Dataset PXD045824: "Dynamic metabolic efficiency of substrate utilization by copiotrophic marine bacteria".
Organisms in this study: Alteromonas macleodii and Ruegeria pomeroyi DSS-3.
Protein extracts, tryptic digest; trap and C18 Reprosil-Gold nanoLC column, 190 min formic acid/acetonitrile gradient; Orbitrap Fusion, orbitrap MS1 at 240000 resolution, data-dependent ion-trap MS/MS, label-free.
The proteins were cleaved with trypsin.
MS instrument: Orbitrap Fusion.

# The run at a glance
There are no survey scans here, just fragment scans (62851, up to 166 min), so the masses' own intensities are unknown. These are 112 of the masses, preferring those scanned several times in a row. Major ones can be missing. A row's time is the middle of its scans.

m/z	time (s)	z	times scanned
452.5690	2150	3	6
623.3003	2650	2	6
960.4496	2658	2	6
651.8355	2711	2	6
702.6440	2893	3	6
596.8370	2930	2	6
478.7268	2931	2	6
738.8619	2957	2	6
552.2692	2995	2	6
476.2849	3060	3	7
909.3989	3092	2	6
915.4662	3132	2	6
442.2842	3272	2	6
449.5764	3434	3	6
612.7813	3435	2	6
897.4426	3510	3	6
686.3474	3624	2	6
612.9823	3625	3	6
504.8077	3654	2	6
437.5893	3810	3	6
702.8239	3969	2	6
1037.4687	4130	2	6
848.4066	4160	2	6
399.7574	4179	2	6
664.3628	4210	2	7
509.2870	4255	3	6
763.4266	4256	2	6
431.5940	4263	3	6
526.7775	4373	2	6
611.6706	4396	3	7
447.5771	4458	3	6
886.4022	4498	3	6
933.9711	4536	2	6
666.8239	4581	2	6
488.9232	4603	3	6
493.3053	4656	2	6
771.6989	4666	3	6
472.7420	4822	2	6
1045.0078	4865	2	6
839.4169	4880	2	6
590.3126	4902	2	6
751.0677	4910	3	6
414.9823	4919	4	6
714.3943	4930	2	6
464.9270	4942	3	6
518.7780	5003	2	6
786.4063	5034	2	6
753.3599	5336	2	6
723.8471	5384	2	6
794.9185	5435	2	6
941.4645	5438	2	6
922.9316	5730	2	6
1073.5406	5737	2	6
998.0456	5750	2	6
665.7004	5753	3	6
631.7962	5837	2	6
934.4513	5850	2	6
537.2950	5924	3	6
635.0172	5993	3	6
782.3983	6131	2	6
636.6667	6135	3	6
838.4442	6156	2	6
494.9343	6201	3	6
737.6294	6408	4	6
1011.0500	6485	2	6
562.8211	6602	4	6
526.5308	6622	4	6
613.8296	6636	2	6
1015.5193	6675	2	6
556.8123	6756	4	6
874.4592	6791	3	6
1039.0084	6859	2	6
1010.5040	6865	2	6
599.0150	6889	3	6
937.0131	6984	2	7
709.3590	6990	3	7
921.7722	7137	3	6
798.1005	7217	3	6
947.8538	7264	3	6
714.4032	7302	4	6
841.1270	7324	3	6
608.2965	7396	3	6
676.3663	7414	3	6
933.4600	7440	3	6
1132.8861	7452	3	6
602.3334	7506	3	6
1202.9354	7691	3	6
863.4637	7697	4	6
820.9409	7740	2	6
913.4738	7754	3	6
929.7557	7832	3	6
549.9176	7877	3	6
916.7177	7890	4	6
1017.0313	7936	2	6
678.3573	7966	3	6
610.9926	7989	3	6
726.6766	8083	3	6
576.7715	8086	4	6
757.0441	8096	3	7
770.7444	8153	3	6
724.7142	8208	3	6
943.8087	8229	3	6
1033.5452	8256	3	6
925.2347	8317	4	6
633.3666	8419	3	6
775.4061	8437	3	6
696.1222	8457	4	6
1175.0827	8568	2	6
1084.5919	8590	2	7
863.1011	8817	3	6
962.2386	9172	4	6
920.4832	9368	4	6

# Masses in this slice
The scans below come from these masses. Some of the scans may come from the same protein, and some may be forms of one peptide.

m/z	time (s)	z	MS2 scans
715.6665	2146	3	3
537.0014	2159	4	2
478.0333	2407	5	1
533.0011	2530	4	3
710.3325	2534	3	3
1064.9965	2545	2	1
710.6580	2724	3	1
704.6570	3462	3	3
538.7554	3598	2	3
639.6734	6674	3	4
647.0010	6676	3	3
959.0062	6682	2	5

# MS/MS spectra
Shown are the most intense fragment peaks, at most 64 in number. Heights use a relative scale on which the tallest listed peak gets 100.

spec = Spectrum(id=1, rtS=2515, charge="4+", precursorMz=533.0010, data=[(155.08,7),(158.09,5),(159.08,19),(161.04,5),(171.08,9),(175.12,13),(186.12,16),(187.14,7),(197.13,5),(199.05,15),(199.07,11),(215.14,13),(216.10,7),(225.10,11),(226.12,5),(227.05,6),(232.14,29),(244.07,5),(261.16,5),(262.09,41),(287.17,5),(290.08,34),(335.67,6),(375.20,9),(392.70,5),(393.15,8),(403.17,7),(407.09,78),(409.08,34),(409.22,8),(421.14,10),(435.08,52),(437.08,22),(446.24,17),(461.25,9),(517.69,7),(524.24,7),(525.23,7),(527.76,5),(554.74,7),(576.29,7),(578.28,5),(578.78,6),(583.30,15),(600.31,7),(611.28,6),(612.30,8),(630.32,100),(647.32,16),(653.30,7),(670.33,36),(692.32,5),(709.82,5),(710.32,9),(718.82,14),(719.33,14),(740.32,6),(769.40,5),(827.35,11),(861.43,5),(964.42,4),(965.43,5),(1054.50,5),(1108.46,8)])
Ion assignments: 261.16 is y2; 375.20 is y3; 446.24 is y4; 583.30 is y5; 670.33 is y6; 335.67 is y6 2+; 769.40 is y7; 1054.50 is y10; 527.76 is y10 2+; 578.28 is y11 2+; 692.32 is y13 2+; 576.29 is y17 3+; 290.08 is b2; 403.17 is b3; 653.30 is y6-NH3; 262.09 is a2; 287.17 is int(TGK); 578.78 is y11 2+ 13C
Likeliest peptide: C(cam)ELTGKGPMTGNNVSHANNK (confidence 99%)
Source protein: Large ribosomal subunit protein bL28 (rpmB, Q5LUS9)
Likely also present: SAGGTLGSHSSEDAYR [z=3] - 159.08 is b2; 175.12 is y1; 216.10 is b3; 409.22 is y3; 740.32 is y6; 827.35 is y7; 1108.46 is y10

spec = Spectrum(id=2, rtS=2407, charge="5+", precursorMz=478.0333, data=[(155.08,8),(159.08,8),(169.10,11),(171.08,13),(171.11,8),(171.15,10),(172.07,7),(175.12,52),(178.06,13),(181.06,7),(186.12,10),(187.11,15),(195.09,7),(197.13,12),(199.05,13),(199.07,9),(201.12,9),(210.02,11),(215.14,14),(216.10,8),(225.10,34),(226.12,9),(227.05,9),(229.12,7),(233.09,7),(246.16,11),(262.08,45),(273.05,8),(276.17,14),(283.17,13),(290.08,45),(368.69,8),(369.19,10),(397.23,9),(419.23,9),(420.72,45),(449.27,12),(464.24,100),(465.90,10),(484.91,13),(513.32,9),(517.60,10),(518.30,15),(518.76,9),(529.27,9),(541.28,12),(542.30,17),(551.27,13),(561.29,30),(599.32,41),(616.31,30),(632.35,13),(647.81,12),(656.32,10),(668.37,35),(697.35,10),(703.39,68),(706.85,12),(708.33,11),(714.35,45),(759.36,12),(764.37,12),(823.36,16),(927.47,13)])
Relative to scan 1, this peptide measures about 257.16 Da heavier. Shared peaks include scan 1's b2. Shifted by that mass, divided by the ion's charge: that scan's y2 to 518.30 (y4 here), y3 to 632.35 (y5 here), y4 to 703.39 (y6 here), y6 to 927.47 (y8 here), y6 2+ to 464.24 (y8 2+ here).
Ion assignments: 175.12 is y1; 276.17 is y2; 518.30 is y4; 632.35 is y5; 703.39 is y6; 420.72 is y7 2+; 927.47 is y8; 464.24 is y8 2+; 656.32 is y12 2+; 706.85 is y13 2+; 290.08 is b2; 647.81 is y12-NH3 2+; 262.08 is a2; 283.17 is int(KGP)
Likeliest peptide: C(cam)ELTGKGPMTGNNVSHANNKTR (confidence 90%)
Source protein: Large ribosomal subunit protein bL28 (rpmB, Q5LUS9)

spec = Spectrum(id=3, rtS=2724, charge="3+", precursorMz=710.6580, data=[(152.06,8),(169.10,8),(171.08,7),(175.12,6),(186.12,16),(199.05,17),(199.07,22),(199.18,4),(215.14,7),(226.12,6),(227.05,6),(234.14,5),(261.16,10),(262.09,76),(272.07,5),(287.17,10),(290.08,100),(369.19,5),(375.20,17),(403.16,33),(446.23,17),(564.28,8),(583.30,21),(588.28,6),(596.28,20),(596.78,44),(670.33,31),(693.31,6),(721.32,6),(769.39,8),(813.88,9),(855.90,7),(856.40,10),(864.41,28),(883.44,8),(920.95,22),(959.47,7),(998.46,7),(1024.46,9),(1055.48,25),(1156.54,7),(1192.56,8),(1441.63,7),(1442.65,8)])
Against scan 1, this peptide measures about 0.98 Da heavier. Shared peaks include that scan's b2, b3, y2, y3, y4, y5, y6 and y7. Moved by the same mass: scan 1's y10 to 1055.48.
Ion assignments: 261.16 is y2; 375.20 is y3; 446.23 is y4; 583.30 is y5; 670.33 is y6; 769.39 is y7; 883.44 is y8; 998.46 is y9; 1055.48 is y10; 1156.54 is y11; 1441.63 is y14; 721.32 is y14 2+; 813.88 is y16 2+; 864.41 is y17 2+; 920.95 is y18 2+; 290.08 is b2; 403.16 is b3; 855.90 is y17-NH3 2+; 272.07 is b2-H2O; 1442.65 is b14-H2O; 262.09 is a2; 186.12 is int(GK); 215.14 is int(LT); 287.17 is int(TGK); 856.40 is y17-NH3 2+ 13C
Likeliest peptide: C(cam)ELTGKGPMTGN(deam)NVSHANNK (confidence 90%); else C(cam)ELTGKGPMTGNN(deam)VSHANNK (confidence 5%)
Source protein: Large ribosomal subunit protein bL28 (rpmB, Q5LUS9)

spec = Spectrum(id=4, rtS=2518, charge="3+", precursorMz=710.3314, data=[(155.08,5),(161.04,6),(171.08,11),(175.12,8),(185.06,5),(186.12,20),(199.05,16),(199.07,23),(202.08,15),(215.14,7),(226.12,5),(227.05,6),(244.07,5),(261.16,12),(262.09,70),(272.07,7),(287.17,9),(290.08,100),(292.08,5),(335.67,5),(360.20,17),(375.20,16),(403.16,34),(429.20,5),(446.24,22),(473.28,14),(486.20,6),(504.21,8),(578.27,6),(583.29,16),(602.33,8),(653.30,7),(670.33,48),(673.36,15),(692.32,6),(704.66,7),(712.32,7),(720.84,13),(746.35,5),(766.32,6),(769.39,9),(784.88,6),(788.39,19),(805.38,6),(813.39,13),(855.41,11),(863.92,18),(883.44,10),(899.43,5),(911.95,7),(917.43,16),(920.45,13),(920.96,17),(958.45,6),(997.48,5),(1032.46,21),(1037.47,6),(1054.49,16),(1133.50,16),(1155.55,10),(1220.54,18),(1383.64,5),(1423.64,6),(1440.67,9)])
Same neutral mass as scan 1, in a different charge state and at about the same time. Recurring here: that scan's y4, y5, y6, y6 2+, y7, y10, y11 2+ and y13 2+.
Ion assignments: 261.16 is y2; 375.20 is y3; 446.24 is y4; 583.29 is y5; 670.33 is y6; 335.67 is y6 2+; 769.39 is y7; 883.44 is y8; 997.48 is y9; 1054.49 is y10; 1155.55 is y11; 578.27 is y11 2+; 1383.64 is y13; 692.32 is y13 2+; 1440.67 is y14; 720.84 is y14 2+; 784.88 is y15 2+; 813.39 is y16 2+; 863.92 is y17 2+; 920.45 is y18 2+; 290.08 is b2; 403.16 is b3; 504.21 is b4; 746.35 is b7; 429.20 is y4-NH3; 653.30 is y6-NH3; 1037.47 is y10-NH3; 1423.64 is y14-NH3; 712.32 is y14-NH3 2+; 855.41 is y17-NH3 2+; 911.95 is y18-NH3 2+; 272.07 is b2-H2O; 486.20 is b4-H2O; 262.09 is a2; 704.66 is p-NH3 3+; 155.08 is int(GP); 186.12 is int(GK); 215.14 is int(LT); 287.17 is int(TGK); 920.96 is y18 2+ 13C
Likeliest peptide: C(cam)ELTGKGPMTGNNVSHANNK (confidence 99%)
Source protein: Large ribosomal subunit protein bL28 (rpmB, Q5LUS9)

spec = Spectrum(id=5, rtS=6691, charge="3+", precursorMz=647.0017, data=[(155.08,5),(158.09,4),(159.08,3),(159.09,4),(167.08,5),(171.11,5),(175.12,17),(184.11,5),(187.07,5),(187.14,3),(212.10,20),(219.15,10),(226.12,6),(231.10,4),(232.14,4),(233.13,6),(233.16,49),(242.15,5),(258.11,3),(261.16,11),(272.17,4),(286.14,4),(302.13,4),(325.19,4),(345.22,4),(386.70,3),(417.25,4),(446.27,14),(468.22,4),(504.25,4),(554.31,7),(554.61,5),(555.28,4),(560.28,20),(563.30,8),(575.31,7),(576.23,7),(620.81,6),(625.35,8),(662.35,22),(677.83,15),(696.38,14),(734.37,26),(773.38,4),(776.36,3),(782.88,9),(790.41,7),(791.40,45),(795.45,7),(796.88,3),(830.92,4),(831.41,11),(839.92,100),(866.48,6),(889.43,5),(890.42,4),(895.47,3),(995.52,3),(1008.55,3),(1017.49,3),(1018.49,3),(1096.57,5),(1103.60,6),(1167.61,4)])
Ion assignments: 175.12 is y1; 232.14 is y2; 345.22 is y3; 446.27 is y4; 575.31 is y5; 662.35 is y6; 790.41 is y7; 1103.60 is y10; 620.81 is y11 2+; 677.83 is y12 2+; 734.37 is y13 2+; 791.40 is y14 2+; 839.92 is y15 2+; 560.28 is y15 3+; 261.16 is b2; 158.09 is y1-NH3; 773.38 is y7-NH3; 386.70 is y7-H2O 2+; 782.88 is y14-NH3 2+; 830.92 is y15-H2O 2+; 831.41 is y15-NH3 2+; 1018.49 is b9-H2O; 233.16 is a2; 171.11 is int(LG); 184.11 is int(PN-CO); 212.10 is int(PN); 231.10 is int(ET); 242.15 is int(LQ); 325.19 is int(LPN); 576.23 is int(PNLND(na))
Likeliest peptide: FLPNLNDVTLQSETLGR with a sodium ion in place of a proton (+21.982 Da) (unlocalised) (confidence 90%)
Source protein: Large ribosomal subunit protein bL28 (rpmB, Q5LUS9)

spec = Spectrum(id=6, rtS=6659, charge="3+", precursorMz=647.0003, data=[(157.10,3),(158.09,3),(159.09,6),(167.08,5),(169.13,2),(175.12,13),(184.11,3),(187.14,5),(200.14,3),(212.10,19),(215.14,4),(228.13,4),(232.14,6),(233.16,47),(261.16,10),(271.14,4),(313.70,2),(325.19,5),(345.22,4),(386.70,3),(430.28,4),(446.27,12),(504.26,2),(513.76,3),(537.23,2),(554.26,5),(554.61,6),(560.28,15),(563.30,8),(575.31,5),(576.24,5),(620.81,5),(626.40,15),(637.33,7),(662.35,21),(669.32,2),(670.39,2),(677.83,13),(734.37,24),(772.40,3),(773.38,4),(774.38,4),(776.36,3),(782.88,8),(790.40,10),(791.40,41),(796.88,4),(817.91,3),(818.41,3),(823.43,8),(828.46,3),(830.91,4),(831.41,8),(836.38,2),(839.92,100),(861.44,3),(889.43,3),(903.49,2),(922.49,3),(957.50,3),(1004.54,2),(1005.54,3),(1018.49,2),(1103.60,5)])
Same precursor as scan 5. The peaks in common include scan 5's y7, y10, y11 2+, y12 2+, y13 2+, y14 2+, y15 2+ and y15 3+.
Ion assignments: 175.12 is y1; 232.14 is y2; 345.22 is y3; 446.27 is y4; 575.31 is y5; 662.35 is y6; 790.40 is y7; 903.49 is y8; 1004.54 is y9; 1103.60 is y10; 620.81 is y11 2+; 677.83 is y12 2+; 734.37 is y13 2+; 791.40 is y14 2+; 839.92 is y15 2+; 560.28 is y15 3+; 261.16 is b2; 836.38 is b7; 158.09 is y1-NH3; 772.40 is y7-H2O; 773.38 is y7-NH3; 386.70 is y7-H2O 2+; 669.32 is y12-NH3 2+; 782.88 is y14-NH3 2+; 830.91 is y15-H2O 2+; 831.41 is y15-NH3 2+; 1018.49 is b9-H2O; 233.16 is a2; 184.11 is int(PN-CO); 187.14 is int(TL-CO); 200.14 is int(NL-CO); 212.10 is int(PN); 215.14 is int(TL); 228.13 is int(NL); 325.19 is int(LPN); 576.24 is int(PNLND(na)); 1005.54 is y9 13C
Likeliest peptide: FLPNLNDVTLQSETLGR, carrying a sodium ion in place of a proton (+21.982 Da) at an undetermined site (confidence 90%)
Source protein: Large ribosomal subunit protein bL28 (rpmB, Q5LUS9)

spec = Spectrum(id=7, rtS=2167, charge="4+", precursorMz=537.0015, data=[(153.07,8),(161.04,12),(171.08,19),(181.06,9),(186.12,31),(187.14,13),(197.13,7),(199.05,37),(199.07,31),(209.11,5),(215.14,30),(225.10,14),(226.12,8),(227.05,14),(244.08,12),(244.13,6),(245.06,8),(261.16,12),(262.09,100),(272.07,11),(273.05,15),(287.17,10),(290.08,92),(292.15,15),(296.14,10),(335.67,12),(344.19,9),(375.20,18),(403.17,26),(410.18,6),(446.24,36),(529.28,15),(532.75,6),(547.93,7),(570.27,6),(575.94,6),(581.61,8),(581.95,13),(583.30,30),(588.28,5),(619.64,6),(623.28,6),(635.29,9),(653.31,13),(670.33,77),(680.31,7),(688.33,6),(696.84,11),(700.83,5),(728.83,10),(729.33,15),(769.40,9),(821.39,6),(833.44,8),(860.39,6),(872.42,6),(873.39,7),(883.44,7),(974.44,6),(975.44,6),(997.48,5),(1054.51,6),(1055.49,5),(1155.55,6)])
Compared with scan 1, this peptide measures about 16.00 Da heavier. The peaks in common include scan 1's y2, y3, y4, y5, y6, y6 2+, y7 and y10. Shifted by that mass, divided by the ion's charge: that scan's y17 3+ to 581.61.
Ion assignments: 261.16 is y2; 375.20 is y3; 446.24 is y4; 583.30 is y5; 292.15 is y5 2+; 670.33 is y6; 335.67 is y6 2+; 769.40 is y7; 883.44 is y8; 997.48 is y9; 1054.51 is y10; 1155.55 is y11; 728.83 is y14 2+; 821.39 is y16 2+; 547.93 is y16 3+; 581.61 is y17 3+; 290.08 is b2; 403.17 is b3; 244.13 is y2-NH3; 653.31 is y6-NH3; 696.84 is y14-CH4SO 2+; 272.07 is b2-H2O; 262.09 is a2; 532.75 is p-NH3 4+; 186.12 is int(GK); 187.14 is int(LT-CO); 197.13 is int(LT-H2O); 215.14 is int(LT); 225.10 is int(SH); 287.17 is int(TGK); 296.14 is int(SHA); 344.19 is int(TGKG); 410.18 is int(SHAN); 581.95 is y17 3+ 13C; 729.33 is y14 2+ 13C
Likeliest peptide: C(cam)ELTGKGPM(ox)TGNNVSHANNK (confidence 99%)
Source protein: Large ribosomal subunit protein bL28 (rpmB, Q5LUS9)

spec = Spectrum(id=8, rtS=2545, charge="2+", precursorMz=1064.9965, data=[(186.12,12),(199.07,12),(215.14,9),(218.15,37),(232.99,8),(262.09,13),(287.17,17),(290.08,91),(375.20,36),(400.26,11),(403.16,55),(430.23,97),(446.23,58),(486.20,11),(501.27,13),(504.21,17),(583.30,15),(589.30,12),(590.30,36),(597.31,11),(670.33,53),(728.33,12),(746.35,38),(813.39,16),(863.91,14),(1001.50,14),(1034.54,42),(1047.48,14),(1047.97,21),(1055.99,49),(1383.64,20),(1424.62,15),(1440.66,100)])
The same neutral mass as scan 1, at another charge and at about the same time. Recurring here: that scan's b2, b3, y3, y4, y5 and y6.
Ion assignments: 375.20 is y3; 446.23 is y4; 583.30 is y5; 670.33 is y6; 1383.64 is y13; 1440.66 is y14; 813.39 is y16 2+; 863.91 is y17 2+; 290.08 is b2; 403.16 is b3; 504.21 is b4; 746.35 is b7; 486.20 is b4-H2O; 262.09 is a2; 1055.99 is p-H2O 2+; 186.12 is int(GK); 215.14 is int(LT); 287.17 is int(TGK)
Likeliest peptide: C(cam)ELTGKGPMTGNNVSHANNK (confidence 90%)
Source protein: Large ribosomal subunit protein bL28 (rpmB, Q5LUS9)

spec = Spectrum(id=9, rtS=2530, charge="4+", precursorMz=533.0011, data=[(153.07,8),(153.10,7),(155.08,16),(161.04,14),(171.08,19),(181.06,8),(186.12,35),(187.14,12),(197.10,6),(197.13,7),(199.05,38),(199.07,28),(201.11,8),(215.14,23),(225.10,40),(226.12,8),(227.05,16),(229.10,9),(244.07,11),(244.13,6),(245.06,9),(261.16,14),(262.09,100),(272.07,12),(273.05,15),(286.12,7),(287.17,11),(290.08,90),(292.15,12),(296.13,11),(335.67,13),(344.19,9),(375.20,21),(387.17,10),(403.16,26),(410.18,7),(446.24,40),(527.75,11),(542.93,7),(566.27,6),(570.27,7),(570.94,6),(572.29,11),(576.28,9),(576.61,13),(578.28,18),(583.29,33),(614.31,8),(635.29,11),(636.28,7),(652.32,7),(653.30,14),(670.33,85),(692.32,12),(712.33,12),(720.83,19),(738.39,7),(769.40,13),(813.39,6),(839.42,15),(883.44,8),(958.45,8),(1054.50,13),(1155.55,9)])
Same precursor as scan 1 and at about the same time. Shared peaks include that scan's y6, y6 2+, y7, y10, y10 2+, y11 2+, y13 2+ and y17 3+.
Ion assignments: 261.16 is y2; 375.20 is y3; 446.24 is y4; 583.29 is y5; 292.15 is y5 2+; 670.33 is y6; 335.67 is y6 2+; 769.40 is y7; 883.44 is y8; 1054.50 is y10; 527.75 is y10 2+; 1155.55 is y11; 578.28 is y11 2+; 692.32 is y13 2+; 720.83 is y14 2+; 813.39 is y16 2+; 576.28 is y17 3+; 290.08 is b2; 403.16 is b3; 244.13 is y2-NH3; 566.27 is y5-NH3; 652.32 is y6-H2O; 653.30 is y6-NH3; 635.29 is y12-NH3 2+; 712.33 is y14-NH3 2+; 272.07 is b2-H2O; 262.09 is a2; 155.08 is int(GP); 186.12 is int(GK); 187.14 is int(LT-CO); 197.10 is int(SH-CO); 197.13 is int(LT-H2O); 215.14 is int(LT); 225.10 is int(SH); 229.10 is int(NN); 287.17 is int(TGK); 296.13 is int(SHA); 344.19 is int(TGKG); 387.17 is int(GPMT); 410.18 is int(SHAN); 576.61 is y17 3+ 13C
Likeliest peptide: C(cam)ELTGKGPMTGNNVSHANNK (confidence 99%)
Source protein: Large ribosomal subunit protein bL28 (rpmB, Q5LUS9)

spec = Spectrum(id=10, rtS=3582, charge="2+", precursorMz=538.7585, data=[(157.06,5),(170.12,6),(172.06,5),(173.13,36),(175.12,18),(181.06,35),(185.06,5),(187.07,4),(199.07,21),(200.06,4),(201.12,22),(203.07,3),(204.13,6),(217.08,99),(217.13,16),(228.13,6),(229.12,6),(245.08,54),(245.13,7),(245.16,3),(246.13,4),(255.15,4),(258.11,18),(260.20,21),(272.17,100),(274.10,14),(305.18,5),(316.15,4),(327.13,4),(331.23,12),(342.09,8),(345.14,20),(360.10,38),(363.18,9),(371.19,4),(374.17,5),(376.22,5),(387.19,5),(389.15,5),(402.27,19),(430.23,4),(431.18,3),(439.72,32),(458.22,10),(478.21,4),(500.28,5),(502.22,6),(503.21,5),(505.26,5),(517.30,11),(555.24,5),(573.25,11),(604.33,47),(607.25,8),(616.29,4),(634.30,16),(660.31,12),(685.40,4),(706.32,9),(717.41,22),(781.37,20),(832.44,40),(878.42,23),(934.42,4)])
Ion assignments: 260.20 is y2; 331.23 is y3; 402.27 is y4; 517.30 is y5; 604.33 is y6; 717.41 is y7; 832.44 is y8; 245.08 is b2; 360.10 is b3; 342.09 is b3-H2O; 217.08 is a2; 274.10 is int(SDA); 316.15 is int(DLS); 345.14 is int(SDAA); 431.18 is int(DLSD)
Likeliest peptide: DEDLSDAALK (confidence 99%)
Source protein: Large ribosomal subunit protein bL28 (rpmB, Q5LUS9)
Likely also present: AADLVEDGMR [z=2] - 175.12 is y1; 258.11 is b3; 363.18 is y3; 371.19 is b4; 478.21 is y4; 607.25 is y5; 706.32 is y6; 934.42 is y8

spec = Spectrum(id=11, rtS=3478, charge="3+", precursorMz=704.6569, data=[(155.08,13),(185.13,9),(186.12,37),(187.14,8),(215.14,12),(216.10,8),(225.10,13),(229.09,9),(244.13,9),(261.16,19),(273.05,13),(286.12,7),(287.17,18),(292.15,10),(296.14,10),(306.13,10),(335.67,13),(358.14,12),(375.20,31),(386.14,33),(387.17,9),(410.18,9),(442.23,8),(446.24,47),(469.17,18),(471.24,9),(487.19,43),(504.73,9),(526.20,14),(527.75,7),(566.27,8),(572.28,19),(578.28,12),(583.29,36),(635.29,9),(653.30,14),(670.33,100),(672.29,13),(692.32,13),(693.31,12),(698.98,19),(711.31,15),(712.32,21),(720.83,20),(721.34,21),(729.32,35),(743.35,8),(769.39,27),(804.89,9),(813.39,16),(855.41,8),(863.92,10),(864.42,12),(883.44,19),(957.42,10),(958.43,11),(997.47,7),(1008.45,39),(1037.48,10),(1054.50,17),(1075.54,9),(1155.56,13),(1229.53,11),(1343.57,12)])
Relative to scan 4, the neutral mass is about 17.02 Da lighter. Shared peaks include that scan's y8, y10, y11, y11 2+, y13 2+, y14 2+, y16 2+ and y17 2+. Moved by the same mass: scan 4's b2 to 273.05, b3 to 386.14, b4 to 487.19, b7 to 729.32.
Ion assignments: 261.16 is y2; 375.20 is y3; 446.24 is y4; 583.29 is y5; 292.15 is y5 2+; 670.33 is y6; 335.67 is y6 2+; 769.39 is y7; 883.44 is y8; 442.23 is y8 2+; 1054.50 is y10; 527.75 is y10 2+; 1155.56 is y11; 578.28 is y11 2+; 692.32 is y13 2+; 720.83 is y14 2+; 813.39 is y16 2+; 863.92 is y17 2+; 273.05 is b2; 386.14 is b3; 487.19 is b4; 729.32 is b7; 957.42 is b9; 1229.53 is b12; 1343.57 is b13; 244.13 is y2-NH3; 566.27 is y5-NH3; 653.30 is y6-NH3; 1037.48 is y10-NH3; 635.29 is y12-NH3 2+; 712.32 is y14-NH3 2+; 469.17 is b4-H2O; 526.20 is b5-H2O; 711.31 is b7-H2O; 698.98 is p-NH3 3+; 155.08 is int(GP); 186.12 is int(GK); 187.14 is int(LT-CO); 215.14 is int(LT); 225.10 is int(SH); 229.09 is int(NN); 286.12 is int(GNN); 287.17 is int(TGK); 296.14 is int(SHA); 410.18 is int(SHAN); 721.34 is y14 2+ 13C; 864.42 is y17 2+ 13C; 958.43 is b9 13C
Likeliest peptide: C(pyrocam)ELTGKGPMTGNNVSHANNK (confidence 75%); else other (confidence 25%)
Source protein: Large ribosomal subunit protein bL28 (rpmB, Q5LUS9), if the peptide is right

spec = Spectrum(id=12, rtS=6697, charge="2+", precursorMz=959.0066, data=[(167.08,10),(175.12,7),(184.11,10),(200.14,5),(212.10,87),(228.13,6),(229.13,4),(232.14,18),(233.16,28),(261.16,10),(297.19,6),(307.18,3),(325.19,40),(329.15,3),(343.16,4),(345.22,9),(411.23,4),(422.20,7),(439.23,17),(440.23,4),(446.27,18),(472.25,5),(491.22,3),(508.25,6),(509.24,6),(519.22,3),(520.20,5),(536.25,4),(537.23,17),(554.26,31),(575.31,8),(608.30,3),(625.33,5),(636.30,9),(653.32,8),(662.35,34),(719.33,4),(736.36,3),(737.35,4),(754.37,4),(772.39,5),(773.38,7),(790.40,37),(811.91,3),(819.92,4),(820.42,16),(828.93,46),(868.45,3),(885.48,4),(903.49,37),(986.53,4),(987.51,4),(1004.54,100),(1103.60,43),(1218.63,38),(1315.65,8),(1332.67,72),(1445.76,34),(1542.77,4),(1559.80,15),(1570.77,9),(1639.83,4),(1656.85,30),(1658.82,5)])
Compared with scan 6, the neutral mass is about 21.98 Da lighter. Shared peaks include scan 6's y3, y4, y5, y6, y7, y8, y9 and y10. Moved by the same mass, divided by the ion's charge: that scan's y15 2+ to 828.93.
Ion assignments: 175.12 is y1; 232.14 is y2; 345.22 is y3; 446.27 is y4; 575.31 is y5; 662.35 is y6; 790.40 is y7; 903.49 is y8; 1004.54 is y9; 1103.60 is y10; 1218.63 is y11; 1332.67 is y12; 1445.76 is y13; 1559.80 is y14; 1656.85 is y15; 828.93 is y15 2+; 885.48 is y16 2+; 261.16 is b2; 472.25 is b4; 772.39 is y7-H2O; 773.38 is y7-NH3; 986.53 is y9-H2O; 987.51 is y9-NH3; 1315.65 is y12-NH3; 1542.77 is y14-NH3; 1639.83 is y15-NH3; 819.92 is y15-H2O 2+; 820.42 is y15-NH3 2+; 233.16 is a2; 184.11 is int(PN-CO); 200.14 is int(NL-CO); 212.10 is int(PN); 228.13 is int(NL); 325.19 is int(LPN); 329.15 is int(NDV); 343.16 is int(LND); 439.23 is int(PNLN); 554.26 is int(PNLND); 653.32 is int(PNLNDV)
Likeliest peptide: FLPNLNDVTLQSETLGR (confidence 99%)
Source protein: Large ribosomal subunit protein bL28 (rpmB, Q5LUS9)

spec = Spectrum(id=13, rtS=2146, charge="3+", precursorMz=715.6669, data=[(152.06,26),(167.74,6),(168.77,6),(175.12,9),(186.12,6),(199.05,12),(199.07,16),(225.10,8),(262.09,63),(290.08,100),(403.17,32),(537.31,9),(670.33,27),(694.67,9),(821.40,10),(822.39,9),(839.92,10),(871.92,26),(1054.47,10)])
Same neutral mass as scan 7, in a different charge state and at about the same time. The peaks in common include that scan's b2, b3, y6 and y16 2+.
Ion assignments: 670.33 is y6; 821.40 is y16 2+; 871.92 is y17 2+; 290.08 is b2; 403.17 is b3; 839.92 is y17-CH4SO 2+; 262.09 is a2; 186.12 is int(GK); 225.10 is int(SH)
Likeliest peptide: C(cam)ELTGKGPM(ox)TGNNVSHANNK (confidence 60%); else other (confidence 40%)
Source protein: Large ribosomal subunit protein bL28 (rpmB, Q5LUS9), if the peptide is right

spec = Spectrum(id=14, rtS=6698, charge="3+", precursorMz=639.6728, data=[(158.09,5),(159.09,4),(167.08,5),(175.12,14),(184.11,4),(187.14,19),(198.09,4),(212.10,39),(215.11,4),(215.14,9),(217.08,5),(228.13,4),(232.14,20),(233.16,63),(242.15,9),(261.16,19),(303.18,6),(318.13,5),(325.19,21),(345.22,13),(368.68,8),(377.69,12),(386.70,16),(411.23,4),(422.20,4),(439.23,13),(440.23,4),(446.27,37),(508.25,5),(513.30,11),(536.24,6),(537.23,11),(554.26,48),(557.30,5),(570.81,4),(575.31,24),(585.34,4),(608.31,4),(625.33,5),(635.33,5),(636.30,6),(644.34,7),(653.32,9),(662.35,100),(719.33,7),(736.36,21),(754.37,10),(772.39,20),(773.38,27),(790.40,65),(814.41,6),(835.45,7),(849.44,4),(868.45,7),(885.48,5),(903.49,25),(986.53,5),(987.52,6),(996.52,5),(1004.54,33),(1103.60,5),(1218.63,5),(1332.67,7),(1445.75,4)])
The same neutral mass as scan 12, at another charge and at about the same time. Recurring here: scan 12's y7, y8, y9, y10, y11, y12, y13 and y16 2+.
Ion assignments: 175.12 is y1; 232.14 is y2; 345.22 is y3; 446.27 is y4; 575.31 is y5; 662.35 is y6; 790.40 is y7; 903.49 is y8; 1004.54 is y9; 1103.60 is y10; 1218.63 is y11; 1332.67 is y12; 1445.75 is y13; 885.48 is y16 2+; 261.16 is b2; 585.34 is b5; 814.41 is b7; 158.09 is y1-NH3; 215.11 is y2-NH3; 557.30 is y5-H2O; 644.34 is y6-H2O; 772.39 is y7-H2O; 773.38 is y7-NH3; 386.70 is y7-H2O 2+; 986.53 is y9-H2O; 987.52 is y9-NH3; 996.52 is b9-H2O; 233.16 is a2; 184.11 is int(PN-CO); 187.14 is int(TL-CO); 212.10 is int(PN); 215.14 is int(TL); 217.08 is int(SE); 228.13 is int(NL); 242.15 is int(LQ); 318.13 is int(SET); 325.19 is int(LPN); 439.23 is int(PNLN); 554.26 is int(PNLND); 653.32 is int(PNLNDV)
Likeliest peptide: FLPNLNDVTLQSETLGR (confidence 99%)
Source protein: Large ribosomal subunit protein bL28 (rpmB, Q5LUS9)

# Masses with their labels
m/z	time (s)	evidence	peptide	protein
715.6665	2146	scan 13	C(cam)ELTGKGPM(ox)TGNNVSHANNK (uncertain)	rpmB, if the peptide is right
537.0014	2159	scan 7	C(cam)ELTGKGPM(ox)TGNNVSHANNK	rpmB
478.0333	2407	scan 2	C(cam)ELTGKGPMTGNNVSHANNKTR	rpmB
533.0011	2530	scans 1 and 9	C(cam)ELTGKGPMTGNNVSHANNK	rpmB
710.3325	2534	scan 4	C(cam)ELTGKGPMTGNNVSHANNK	rpmB
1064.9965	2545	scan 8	C(cam)ELTGKGPMTGNNVSHANNK	rpmB
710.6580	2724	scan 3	C(cam)ELTGKGPMTGN(deam)NVSHANNK (site uncertain)	rpmB
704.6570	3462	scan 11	C(pyrocam)ELTGKGPMTGNNVSHANNK (uncertain)	rpmB, if the peptide is right
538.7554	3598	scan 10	DEDLSDAALK	rpmB
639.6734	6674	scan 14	FLPNLNDVTLQSETLGR	rpmB
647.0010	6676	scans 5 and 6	FLPNLNDVTLQSETLGR with a sodium ion in place of a proton (+21.982 Da) (unlocalised)	rpmB
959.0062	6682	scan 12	FLPNLNDVTLQSETLGR	rpmB

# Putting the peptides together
- Scans 1, 2, 3, 4, 5, 6, 7, 8, 9, 10, 12 and 14: 4 peptides of Large ribosomal subunit protein bL28 (rpmB, Q5LUS9). These scans cover residues 5-26, 29-45 and 74-83 of its 95 residues. Scans 11 and 13 may belong here too.